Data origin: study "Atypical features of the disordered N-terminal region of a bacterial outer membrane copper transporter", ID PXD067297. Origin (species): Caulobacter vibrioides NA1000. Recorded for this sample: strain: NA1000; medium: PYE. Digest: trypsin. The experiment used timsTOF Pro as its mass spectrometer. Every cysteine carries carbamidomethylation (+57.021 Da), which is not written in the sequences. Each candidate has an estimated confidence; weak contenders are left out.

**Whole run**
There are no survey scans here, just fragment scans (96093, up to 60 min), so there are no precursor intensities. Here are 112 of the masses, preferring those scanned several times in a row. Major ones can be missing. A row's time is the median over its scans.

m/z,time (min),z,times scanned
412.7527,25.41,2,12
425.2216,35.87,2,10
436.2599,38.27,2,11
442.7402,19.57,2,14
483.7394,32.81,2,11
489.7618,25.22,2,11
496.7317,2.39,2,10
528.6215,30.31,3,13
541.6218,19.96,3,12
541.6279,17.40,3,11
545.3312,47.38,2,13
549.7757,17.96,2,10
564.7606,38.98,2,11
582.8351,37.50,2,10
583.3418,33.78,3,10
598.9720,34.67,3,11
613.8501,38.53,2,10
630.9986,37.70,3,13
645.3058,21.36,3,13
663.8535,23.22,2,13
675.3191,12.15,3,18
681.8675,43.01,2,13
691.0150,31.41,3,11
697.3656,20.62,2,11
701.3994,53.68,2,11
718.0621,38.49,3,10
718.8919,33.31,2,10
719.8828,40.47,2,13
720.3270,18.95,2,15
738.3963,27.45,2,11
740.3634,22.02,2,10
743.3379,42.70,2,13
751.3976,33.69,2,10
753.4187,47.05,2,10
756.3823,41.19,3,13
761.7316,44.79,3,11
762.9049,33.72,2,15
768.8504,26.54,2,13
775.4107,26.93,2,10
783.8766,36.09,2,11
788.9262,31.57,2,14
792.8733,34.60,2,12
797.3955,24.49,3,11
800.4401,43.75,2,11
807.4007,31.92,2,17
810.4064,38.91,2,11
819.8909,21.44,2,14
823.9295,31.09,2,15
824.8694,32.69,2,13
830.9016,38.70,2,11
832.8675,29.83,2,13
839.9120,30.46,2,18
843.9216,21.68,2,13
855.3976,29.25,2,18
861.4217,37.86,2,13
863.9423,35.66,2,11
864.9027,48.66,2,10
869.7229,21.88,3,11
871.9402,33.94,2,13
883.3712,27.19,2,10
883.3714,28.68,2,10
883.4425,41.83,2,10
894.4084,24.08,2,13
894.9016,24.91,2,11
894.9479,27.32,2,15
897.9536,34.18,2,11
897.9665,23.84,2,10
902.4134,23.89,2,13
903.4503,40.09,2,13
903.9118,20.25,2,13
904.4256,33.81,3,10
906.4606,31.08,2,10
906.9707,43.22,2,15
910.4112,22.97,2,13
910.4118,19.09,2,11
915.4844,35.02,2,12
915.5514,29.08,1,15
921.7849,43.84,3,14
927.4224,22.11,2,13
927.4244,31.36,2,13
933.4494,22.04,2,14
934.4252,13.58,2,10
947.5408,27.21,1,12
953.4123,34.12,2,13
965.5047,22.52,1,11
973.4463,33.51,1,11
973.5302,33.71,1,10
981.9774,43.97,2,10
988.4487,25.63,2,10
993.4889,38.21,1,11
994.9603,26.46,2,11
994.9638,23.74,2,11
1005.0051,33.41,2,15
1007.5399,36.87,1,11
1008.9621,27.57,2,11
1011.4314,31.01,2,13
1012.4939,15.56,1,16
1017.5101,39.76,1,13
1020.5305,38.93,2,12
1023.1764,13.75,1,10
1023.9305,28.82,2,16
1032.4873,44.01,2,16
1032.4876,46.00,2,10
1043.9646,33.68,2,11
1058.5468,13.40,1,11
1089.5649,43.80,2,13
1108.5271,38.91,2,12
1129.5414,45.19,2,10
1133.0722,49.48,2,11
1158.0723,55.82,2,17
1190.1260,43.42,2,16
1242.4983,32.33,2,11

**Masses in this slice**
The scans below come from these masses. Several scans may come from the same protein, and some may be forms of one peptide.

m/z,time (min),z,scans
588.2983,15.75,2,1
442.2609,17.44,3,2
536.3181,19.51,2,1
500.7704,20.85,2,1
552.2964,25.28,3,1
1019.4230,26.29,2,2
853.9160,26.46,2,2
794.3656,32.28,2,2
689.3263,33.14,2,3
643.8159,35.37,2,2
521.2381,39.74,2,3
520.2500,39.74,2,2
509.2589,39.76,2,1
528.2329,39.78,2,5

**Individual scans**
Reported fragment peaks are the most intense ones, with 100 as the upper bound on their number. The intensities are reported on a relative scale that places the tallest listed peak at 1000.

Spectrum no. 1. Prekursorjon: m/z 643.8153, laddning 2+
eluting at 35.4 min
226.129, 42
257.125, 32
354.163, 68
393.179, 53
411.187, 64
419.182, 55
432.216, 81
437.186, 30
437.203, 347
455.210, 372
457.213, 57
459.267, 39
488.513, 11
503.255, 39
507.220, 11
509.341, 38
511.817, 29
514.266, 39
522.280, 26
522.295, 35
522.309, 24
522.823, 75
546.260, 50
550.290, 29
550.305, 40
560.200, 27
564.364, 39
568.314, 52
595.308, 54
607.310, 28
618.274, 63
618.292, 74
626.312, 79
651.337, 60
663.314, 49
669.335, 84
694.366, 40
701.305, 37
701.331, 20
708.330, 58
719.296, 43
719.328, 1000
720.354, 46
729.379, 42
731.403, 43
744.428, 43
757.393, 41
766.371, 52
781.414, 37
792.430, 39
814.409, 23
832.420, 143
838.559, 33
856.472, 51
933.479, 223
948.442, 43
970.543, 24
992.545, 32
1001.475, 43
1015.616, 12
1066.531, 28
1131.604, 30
Fragment ions: 432.216 (y3 +EQR), 503.255 (y4 +A), 618.292 (y5 +D), 719.328 (y6 +T), 832.420 (y7 +I), 933.479 (y8 +T), 354.163 (b3 +(-17.03)-QLE), 455.210 (b4 +T), 669.335 (b6 +IT), 701.331 (y6-18), 814.409 (y7-18), 437.203 (b4-18), 550.290 (b5-18), 651.337 (b6-18), 766.371 (b7-18)
Leading candidate: (-17.03)-QLETITDAEQR, almost certain

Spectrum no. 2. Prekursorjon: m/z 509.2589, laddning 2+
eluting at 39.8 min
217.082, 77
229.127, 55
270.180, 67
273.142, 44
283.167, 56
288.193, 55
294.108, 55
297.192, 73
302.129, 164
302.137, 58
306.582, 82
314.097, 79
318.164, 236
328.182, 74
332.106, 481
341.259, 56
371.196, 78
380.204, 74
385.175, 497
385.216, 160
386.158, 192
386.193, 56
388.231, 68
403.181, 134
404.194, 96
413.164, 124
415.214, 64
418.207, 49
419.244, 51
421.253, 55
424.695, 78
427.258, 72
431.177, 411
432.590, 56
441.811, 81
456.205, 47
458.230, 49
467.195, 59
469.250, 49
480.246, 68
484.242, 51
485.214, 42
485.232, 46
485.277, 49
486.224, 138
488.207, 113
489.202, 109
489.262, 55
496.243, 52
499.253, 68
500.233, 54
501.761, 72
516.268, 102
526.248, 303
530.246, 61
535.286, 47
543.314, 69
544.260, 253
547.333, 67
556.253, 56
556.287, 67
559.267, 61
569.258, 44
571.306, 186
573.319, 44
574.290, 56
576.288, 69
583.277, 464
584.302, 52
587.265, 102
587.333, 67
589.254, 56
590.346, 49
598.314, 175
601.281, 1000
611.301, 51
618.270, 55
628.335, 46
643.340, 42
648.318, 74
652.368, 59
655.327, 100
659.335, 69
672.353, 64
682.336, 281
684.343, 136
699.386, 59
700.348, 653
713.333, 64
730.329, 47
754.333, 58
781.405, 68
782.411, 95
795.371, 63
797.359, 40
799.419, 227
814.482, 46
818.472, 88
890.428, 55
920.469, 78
Fragment ions: 318.164 (y3 +VEA), 587.333 (y6 +LGV), 217.082 (b2 +ES), 332.106 (b3 +D), 431.177 (b4 +V), 544.260 (b5 +L), 601.281 (b6 +G), 700.348 (b7 +V), 799.419 (b8 +V), 314.097 (b3-18), 413.164 (b4-18), 526.248 (b5-18), 583.277 (b6-18), 682.336 (b7-18), 781.405 (b8-18), 403.181 (a4), 516.268 (a5), 672.353 (a7), 270.180 (int(VLG))
Leading candidate: ESDVLGVVEA, almost certain

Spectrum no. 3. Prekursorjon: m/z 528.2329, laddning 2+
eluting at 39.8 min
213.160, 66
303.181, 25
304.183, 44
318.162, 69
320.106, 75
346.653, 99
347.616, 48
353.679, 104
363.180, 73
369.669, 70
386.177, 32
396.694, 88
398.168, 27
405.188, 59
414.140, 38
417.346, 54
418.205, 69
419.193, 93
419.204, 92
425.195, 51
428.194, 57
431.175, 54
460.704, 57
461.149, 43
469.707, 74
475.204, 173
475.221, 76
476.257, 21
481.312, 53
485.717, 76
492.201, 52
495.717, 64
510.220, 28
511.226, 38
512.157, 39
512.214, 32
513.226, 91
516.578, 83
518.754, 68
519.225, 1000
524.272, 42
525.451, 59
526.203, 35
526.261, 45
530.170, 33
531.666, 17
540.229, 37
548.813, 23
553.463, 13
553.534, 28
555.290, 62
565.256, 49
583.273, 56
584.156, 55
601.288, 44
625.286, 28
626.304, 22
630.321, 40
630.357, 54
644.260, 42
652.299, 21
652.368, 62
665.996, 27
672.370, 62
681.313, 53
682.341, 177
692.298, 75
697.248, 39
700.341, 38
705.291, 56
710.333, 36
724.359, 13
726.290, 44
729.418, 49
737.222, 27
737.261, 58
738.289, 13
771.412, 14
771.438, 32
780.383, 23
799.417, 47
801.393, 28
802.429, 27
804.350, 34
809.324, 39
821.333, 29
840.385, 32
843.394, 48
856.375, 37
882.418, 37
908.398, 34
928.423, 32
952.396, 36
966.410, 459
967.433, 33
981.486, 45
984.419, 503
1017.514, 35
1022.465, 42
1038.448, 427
Against scan 2, this peptide measures about 37.95 Da heavier. The peaks in common include scan 2's b4, b6, b7 and b8. Shifted by that mass: that scan's y6 to 625.286.
Fragment ions: 512.214 (y5), 625.286 (y6 +L), 724.359 (y7 +V), 431.175 (b4), 601.288 (b6 +LG), 700.341 (b7 +V), 799.417 (b8 +V), 966.410 (b9 +E(+37.96)), 908.398 (y9-18), 526.261 (b5-18), 583.273 (b6-18), 682.341 (b7-18), 519.225 (parent-18^2)
Leading candidate: ESDVLGVVEA, carrying a potassium ion in place of a proton (+37.956 Da) at an undetermined site, highly likely

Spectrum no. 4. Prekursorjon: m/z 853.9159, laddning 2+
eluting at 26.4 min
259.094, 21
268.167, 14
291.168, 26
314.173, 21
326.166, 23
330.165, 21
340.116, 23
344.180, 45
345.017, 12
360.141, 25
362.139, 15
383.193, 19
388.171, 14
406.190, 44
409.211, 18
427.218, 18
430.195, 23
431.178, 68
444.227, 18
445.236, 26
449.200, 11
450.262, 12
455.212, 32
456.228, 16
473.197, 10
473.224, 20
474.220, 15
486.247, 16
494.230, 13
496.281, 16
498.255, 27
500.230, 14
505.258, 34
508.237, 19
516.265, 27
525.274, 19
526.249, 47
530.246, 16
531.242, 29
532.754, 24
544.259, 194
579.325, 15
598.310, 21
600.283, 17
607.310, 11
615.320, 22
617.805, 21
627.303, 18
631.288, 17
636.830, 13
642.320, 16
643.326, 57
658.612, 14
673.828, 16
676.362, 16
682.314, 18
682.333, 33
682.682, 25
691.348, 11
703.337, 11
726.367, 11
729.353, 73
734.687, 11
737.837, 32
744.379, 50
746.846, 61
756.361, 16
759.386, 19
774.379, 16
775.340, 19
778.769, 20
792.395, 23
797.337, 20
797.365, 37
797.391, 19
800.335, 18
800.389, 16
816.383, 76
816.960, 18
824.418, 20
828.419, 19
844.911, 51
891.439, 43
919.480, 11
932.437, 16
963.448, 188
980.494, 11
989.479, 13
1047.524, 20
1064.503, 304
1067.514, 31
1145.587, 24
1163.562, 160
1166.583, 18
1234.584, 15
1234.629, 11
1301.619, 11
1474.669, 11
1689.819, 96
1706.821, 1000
Fragment ions: 291.168 (y3 +GSK), 406.190 (y4 +D), 505.258 (y5 +V), 642.320 (y6 +H), 729.353 (y7 +S), 816.383 (y8 +S), 963.448 (y9 +F), 1064.503 (y10 +T), 532.754 (y10^2), 1163.562 (y11 +V), 1234.584 (y12 +A), 617.805 (y12^2), 682.333 (y13^2 +E), 746.846 (y14^2 +E), 797.365 (y15^2 +T), 344.180 (b3 +LTE), 473.224 (b4 +E), 544.259 (b5 +A), 643.326 (b6 +V), 744.379 (b7 +T), 891.439 (b8 +F), 1301.619 (b12), 673.828 (y13-17^2), 1474.669 (y14-18), 737.837 (y14-18^2), 326.166 (b3-18), 455.212 (b4-18), 526.249 (b5-18), 726.367 (b7-18), 516.265 (a5), 844.911 (parent-18^2), 1706.821 (parent), 259.094 (int(EE)), 360.141 (int(TEE)), 431.178 (int(TEEA))
Leading candidate: LTEEAVTFSSHVDGSK, almost certain

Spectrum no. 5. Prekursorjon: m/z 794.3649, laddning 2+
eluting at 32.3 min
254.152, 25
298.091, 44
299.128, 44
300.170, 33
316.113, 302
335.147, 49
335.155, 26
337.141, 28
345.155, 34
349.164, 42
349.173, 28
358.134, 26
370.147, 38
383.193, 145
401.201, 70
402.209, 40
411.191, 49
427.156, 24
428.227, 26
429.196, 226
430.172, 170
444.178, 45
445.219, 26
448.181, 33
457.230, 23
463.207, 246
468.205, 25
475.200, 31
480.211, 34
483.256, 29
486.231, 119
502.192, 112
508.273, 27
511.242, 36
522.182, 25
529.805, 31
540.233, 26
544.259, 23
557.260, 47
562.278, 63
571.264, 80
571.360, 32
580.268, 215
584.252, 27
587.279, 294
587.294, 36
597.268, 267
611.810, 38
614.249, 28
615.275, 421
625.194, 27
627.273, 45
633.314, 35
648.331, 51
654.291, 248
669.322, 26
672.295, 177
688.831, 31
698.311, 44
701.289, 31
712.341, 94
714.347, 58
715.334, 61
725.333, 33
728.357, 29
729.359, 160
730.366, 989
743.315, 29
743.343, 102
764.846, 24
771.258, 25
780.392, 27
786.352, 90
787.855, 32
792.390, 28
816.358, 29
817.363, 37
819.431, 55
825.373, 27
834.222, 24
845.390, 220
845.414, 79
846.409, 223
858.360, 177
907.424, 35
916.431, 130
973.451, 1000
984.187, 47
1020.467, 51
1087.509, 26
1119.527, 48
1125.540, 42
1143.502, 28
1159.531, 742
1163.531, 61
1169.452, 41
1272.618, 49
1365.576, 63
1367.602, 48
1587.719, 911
Fragment ions: 335.147 (y2 +CR), 463.207 (y3 +Q), 562.278 (y4 +V), 633.314 (y5 +A), 730.366 (y6 +P), 845.390 (y7 +D), 916.431 (y8 +A), 973.451 (y9 +G), 1159.531 (y10 +W), 580.268 (y10^2), 1272.618 (y11 +I), 316.113 (b3 +EGE), 429.196 (b4 +I), 615.275 (b5 +W), 672.295 (b6 +G), 743.343 (b7 +A), 858.360 (b8 +D), 571.264 (y10-18^2), 411.191 (b4-18), 597.268 (b5-18), 654.291 (b6-18), 725.333 (b7-18), 401.201 (a4), 587.279 (a5), 1587.719 (parent), 300.170 (int(IW)), 383.193 (int(DPAV)), 428.227 (int(IWGA)), 430.172 (int(WGAD)), 486.231 (int(GEIW))
Leading candidate: EGEIWGADPAVQCR, almost certain

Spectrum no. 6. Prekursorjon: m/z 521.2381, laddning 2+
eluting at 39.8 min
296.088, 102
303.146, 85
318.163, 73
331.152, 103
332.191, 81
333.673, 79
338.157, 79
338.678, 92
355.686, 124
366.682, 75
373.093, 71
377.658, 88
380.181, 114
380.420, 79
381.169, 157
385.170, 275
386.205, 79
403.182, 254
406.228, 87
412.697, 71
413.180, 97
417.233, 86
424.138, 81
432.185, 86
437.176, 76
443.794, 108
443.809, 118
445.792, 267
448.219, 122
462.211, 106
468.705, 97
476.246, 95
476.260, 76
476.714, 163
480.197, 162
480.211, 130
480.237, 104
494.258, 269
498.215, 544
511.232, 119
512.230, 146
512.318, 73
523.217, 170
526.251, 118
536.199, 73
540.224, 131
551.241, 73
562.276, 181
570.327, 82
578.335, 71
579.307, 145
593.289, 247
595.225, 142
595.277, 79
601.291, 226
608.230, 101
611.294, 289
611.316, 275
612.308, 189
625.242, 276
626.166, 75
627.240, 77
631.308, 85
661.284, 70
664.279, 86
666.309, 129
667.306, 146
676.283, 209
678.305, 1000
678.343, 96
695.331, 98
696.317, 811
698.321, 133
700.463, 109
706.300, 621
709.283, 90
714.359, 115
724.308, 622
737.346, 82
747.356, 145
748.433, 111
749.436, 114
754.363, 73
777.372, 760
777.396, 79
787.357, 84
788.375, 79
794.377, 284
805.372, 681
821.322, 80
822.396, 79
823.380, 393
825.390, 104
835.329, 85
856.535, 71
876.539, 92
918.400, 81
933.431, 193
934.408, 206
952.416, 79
Fragment ions: no assignments
Leading candidate: no confident match

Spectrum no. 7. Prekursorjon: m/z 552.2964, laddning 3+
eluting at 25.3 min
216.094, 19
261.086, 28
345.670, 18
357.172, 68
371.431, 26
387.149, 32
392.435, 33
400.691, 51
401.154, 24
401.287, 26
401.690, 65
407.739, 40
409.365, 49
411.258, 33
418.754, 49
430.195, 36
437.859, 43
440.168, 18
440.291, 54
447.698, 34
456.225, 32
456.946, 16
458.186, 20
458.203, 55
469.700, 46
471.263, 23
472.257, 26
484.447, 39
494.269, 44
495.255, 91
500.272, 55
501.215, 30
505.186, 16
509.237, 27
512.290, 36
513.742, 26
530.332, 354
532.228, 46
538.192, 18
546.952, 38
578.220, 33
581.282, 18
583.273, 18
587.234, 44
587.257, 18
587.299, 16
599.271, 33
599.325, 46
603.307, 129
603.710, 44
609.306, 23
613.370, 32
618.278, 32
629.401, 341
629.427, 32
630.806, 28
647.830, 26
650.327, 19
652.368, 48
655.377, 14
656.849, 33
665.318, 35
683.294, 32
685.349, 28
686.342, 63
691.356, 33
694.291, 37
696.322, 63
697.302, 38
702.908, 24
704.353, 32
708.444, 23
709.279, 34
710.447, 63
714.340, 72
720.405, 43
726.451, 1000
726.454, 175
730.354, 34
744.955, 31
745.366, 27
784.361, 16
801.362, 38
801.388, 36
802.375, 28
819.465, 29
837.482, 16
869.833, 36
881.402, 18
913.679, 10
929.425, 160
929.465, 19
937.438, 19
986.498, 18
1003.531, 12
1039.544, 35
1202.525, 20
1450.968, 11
Fragment ions: 401.287 (y3 +ILR), 530.332 (y4 +E), 629.401 (y5 +V), 726.451 (y6 +P), 720.405 (y13^2), 216.094 (b2 +SQ), 512.290 (b5 +KPA), 599.325 (b6 +S), 686.342 (b7 +S), 801.362 (b8 +D), 929.425 (b9 +Q), 513.742 (b10^2 +P), 708.444 (y6-18), 837.482 (y7-17), 418.754 (y7-18^2), 1039.544 (y9-17), 647.830 (y12-17^2), 494.269 (b5-18), 495.255 (b5-17), 784.361 (b8-17), 458.186 (int(PASSD))
Leading candidate: SQKPASSDQPVEILR, almost certain

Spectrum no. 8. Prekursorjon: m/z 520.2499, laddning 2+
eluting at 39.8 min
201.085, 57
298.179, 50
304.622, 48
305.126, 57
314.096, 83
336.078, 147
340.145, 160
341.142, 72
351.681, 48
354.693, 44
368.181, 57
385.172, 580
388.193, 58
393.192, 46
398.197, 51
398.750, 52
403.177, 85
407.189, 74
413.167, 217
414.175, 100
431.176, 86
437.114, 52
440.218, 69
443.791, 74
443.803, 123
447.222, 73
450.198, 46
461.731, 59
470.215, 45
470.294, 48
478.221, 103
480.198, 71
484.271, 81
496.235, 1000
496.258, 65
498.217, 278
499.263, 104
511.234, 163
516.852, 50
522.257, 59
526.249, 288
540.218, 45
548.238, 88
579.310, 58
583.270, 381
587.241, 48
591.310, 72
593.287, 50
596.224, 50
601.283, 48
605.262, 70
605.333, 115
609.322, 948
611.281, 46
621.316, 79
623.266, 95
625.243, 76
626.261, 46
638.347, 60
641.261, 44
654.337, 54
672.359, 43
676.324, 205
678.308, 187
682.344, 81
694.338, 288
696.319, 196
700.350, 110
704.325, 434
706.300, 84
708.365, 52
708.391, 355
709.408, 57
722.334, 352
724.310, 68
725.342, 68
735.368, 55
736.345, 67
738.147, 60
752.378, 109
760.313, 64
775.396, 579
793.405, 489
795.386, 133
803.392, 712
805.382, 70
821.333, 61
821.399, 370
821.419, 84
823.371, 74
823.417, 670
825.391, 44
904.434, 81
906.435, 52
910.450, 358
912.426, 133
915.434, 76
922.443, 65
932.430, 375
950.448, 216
Relative to scan 2, the neutral mass is about 21.98 Da heavier. Shared peaks include scan 2's b4, b6 and b7. Moved by the same mass: scan 2's y3 to 340.145, y6 to 609.322.
Fragment ions: 340.145 (y3 +VE(+21.98)A), 496.235 (y5 +GV), 609.322 (y6 +L), 708.391 (y7 +V), 823.417 (y8 +D), 910.450 (y9 +S), 431.176 (b4), 601.283 (b6 +LG), 700.350 (b7 +V), 950.448 (b9 +VE(+21.98)), 478.221 (y5-18), 591.310 (y6-18), 314.096 (b3-18), 413.167 (b4-18), 526.249 (b5-18), 583.270 (b6-18), 682.344 (b7-18), 932.430 (b9-18), 672.359 (a7), 922.443 (a9), 407.189 (int(GVVE(+21.98)))
Leading candidate: ESDVLGVVEA, carrying a sodium ion in place of a proton (+21.982 Da) at an undetermined site, highly likely

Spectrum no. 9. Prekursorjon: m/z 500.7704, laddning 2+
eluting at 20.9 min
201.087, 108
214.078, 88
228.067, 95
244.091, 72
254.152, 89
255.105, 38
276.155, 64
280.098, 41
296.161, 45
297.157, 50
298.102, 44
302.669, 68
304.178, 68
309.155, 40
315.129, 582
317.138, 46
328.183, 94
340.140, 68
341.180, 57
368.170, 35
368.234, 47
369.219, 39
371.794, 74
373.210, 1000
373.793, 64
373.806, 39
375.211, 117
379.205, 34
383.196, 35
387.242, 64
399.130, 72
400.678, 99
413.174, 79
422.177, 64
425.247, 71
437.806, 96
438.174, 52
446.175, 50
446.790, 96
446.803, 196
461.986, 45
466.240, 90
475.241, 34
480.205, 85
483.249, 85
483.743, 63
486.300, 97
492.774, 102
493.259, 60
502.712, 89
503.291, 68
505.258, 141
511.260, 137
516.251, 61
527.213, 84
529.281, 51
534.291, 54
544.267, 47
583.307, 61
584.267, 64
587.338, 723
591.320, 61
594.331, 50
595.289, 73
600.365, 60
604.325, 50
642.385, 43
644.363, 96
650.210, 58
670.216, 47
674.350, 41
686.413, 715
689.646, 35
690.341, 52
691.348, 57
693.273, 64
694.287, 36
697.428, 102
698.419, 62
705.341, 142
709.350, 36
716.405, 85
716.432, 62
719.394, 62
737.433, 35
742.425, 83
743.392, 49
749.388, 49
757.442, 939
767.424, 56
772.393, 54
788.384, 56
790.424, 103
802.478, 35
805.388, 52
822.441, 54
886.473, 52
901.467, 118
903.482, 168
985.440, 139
Fragment ions: 276.155 (y2 +EK), 373.210 (y3 +P), 486.300 (y4 +I), 587.338 (y5 +T), 686.413 (y6 +V), 757.442 (y7 +A), 244.091 (b2 +DQ), 315.129 (b3 +A), 298.102 (b3-17)
Leading candidate: DQAVTIPEK, almost certain

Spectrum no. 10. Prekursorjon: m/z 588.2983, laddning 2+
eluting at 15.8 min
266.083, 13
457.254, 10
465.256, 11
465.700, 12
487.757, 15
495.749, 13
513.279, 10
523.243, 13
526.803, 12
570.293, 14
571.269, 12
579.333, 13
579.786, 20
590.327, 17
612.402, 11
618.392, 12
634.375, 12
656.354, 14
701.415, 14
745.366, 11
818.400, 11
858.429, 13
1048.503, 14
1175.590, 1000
Fragment ions: 513.279 (b5), 523.243 (y10-17^2), 579.786 (parent-17^2), 1175.590 (parent)
Leading candidate: LRADGSSGWAR, about even

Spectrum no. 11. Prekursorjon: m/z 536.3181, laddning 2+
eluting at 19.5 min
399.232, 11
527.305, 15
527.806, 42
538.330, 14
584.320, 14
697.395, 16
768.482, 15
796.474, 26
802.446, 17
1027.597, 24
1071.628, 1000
Fragment ions: 802.446 (y8), 399.232 (b3 +RLE), 584.320 (b6 +AGG), 697.395 (b7 +L), 796.474 (b8 +V), 768.482 (a8), 527.305 (parent-18^2), 527.806 (parent-17^2), 1071.628 (parent)
Leading candidate: RLEAGGLVTR, highly likely

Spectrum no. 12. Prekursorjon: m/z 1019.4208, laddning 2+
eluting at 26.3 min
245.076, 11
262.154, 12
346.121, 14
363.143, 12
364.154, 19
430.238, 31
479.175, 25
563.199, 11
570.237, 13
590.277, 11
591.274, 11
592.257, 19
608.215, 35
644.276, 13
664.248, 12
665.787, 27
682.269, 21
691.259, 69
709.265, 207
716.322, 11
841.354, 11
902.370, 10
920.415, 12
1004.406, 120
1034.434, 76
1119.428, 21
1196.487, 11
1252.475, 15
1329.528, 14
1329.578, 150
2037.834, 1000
Fragment ions: 262.154 (y2 +SR), 430.238 (y4 +PA), 590.277 (y5 +C), 1004.406 (y9), 1119.428 (y10 +D), 1329.578 (y12 +PL), 902.370 (y16^2), 364.154 (b3 +YAE), 479.175 (b4 +D), 608.215 (b5 +E), 709.265 (b6 +T), 1034.434 (b9 +PLD), 691.259 (b6-18), 2037.834 (parent)
Leading candidate: YAEDETPLDPDSDCPASR, almost certain

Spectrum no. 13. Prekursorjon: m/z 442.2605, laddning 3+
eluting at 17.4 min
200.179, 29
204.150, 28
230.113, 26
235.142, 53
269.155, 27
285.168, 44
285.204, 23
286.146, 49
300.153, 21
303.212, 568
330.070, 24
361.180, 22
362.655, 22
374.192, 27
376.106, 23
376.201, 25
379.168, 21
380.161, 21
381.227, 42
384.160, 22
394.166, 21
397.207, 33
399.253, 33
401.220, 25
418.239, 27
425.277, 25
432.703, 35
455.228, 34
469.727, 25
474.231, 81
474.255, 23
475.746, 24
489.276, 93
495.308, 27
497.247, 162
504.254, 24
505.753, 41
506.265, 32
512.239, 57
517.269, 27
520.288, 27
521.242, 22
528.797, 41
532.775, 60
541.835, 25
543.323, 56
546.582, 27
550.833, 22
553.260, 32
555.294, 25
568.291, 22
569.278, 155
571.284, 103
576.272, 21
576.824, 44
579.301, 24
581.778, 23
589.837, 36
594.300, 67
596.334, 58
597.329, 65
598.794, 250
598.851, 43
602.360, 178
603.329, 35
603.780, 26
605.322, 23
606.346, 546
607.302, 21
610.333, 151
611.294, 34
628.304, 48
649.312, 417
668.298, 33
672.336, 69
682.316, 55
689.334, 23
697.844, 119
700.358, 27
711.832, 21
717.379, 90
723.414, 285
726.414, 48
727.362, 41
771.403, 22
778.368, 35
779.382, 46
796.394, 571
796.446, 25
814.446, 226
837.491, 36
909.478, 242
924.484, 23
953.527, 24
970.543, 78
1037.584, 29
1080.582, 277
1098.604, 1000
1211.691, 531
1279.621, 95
Fragment ions: 303.212 (y2 +KR), 418.239 (y3 +D), 489.276 (y4 +A), 602.360 (y5 +L), 717.379 (y6 +D), 814.446 (y7 +P), 970.543 (y8 +R), 1098.604 (y9 +Q), 1211.691 (y10 +I), 606.346 (y10^2), 723.414 (b6), 285.204 (y2-18), 401.220 (y3-17), 700.358 (y6-17), 796.446 (y7-18), 953.527 (y8-17), 1080.582 (y9-18), 597.329 (y10-18^2), 285.168 (int(QR)), 300.153 (int(DLA)), 397.207 (int(PDLA)), 497.247 (int(QRPD)), 512.239 (int(PDLAD))
Leading candidate: LIQRPDLADKR, almost certain

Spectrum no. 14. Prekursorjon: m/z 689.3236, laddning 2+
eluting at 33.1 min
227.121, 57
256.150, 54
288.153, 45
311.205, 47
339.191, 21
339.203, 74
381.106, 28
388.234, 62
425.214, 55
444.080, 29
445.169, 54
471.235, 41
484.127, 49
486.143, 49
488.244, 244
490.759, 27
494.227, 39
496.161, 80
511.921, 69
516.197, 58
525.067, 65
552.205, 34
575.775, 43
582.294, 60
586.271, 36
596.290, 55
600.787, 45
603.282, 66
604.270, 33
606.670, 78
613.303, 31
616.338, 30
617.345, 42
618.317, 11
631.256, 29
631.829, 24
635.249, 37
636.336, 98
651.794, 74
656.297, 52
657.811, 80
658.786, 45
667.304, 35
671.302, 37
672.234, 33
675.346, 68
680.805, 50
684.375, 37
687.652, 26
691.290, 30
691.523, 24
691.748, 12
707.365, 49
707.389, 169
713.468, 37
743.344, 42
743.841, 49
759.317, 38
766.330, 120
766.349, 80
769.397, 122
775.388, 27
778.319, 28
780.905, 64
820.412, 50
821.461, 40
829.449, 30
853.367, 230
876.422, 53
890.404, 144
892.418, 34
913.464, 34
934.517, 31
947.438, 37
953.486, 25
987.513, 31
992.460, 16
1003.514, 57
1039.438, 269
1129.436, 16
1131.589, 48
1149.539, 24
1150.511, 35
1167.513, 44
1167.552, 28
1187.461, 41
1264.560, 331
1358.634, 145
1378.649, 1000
Fragment ions: 488.244 (y4), 603.282 (y5 +D), 766.330 (y6 +Y), 853.367 (y7 +S), 1039.438 (y8 +W), 1167.513 (y9 +Q), 1264.560 (y10 +P), 339.203 (b3 +LPQ), 775.388 (b6 +WSY), 890.404 (b7 +D), 311.205 (a3), 680.805 (parent-17^2), 552.205 (int(WSYD))
Leading candidate: LPQWSYDPSER, almost certain

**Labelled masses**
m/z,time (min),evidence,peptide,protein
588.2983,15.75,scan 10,LRADGSSGWAR (uncertain),"dipI, if the peptide is right"
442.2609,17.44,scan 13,LIQRPDLADKR,HEAT repeat domain-containing protein (A0A0H3CB19)
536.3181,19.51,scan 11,RLEAGGLVTR,MarR-family transcriptional regulator (A0A0H3C6T1)
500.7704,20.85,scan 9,DQAVTIPEK,MarR-family transcriptional regulator (A0A0H3C6T1)
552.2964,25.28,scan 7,SQKPASSDQPVEILR,MarR-family transcriptional regulator (A0A0H3C6T1)
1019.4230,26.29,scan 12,YAEDETPLDPDSDCPASR,tgt
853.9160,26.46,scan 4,LTEEAVTFSSHVDGSK,tgt
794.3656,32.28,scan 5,EGEIWGADPAVQCR,dipI
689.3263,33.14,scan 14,LPQWSYDPSER,Uncharacterized protein (A0A0H3C4Y4)
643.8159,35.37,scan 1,(-17.03)-QLETITDAEQR,HEAT repeat domain-containing protein (A0A0H3CB19)
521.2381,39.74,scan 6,not assigned,-
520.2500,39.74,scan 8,"ESDVLGVVEA and a sodium ion in place of a proton (+21.982 Da), position not fixed by the fragments",groES
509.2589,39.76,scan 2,ESDVLGVVEA,groES
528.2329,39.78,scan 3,"ESDVLGVVEA plus a potassium ion in place of a proton (+37.956 Da), site not determined",groES

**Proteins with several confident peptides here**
- Scans 1 and 13: 2 peptides of HEAT repeat domain-containing protein (CCNA_02636, A0A0H3CB19). These scans cover residues 9-19 and 41-51 of its 132 residues.
- Scans 4 and 12: 2 peptides of Queuine tRNA-ribosyltransferase (tgt, Q9A7Y1). These scans cover residues 107-122 and 294-311 of its 371 residues.
- Scans 7, 9 and 11: 3 peptides of MarR-family transcriptional regulator (CCNA_00962, A0A0H3C6T1). These scans cover residues 2-16, 84-93 and 116-124 of its 148 residues.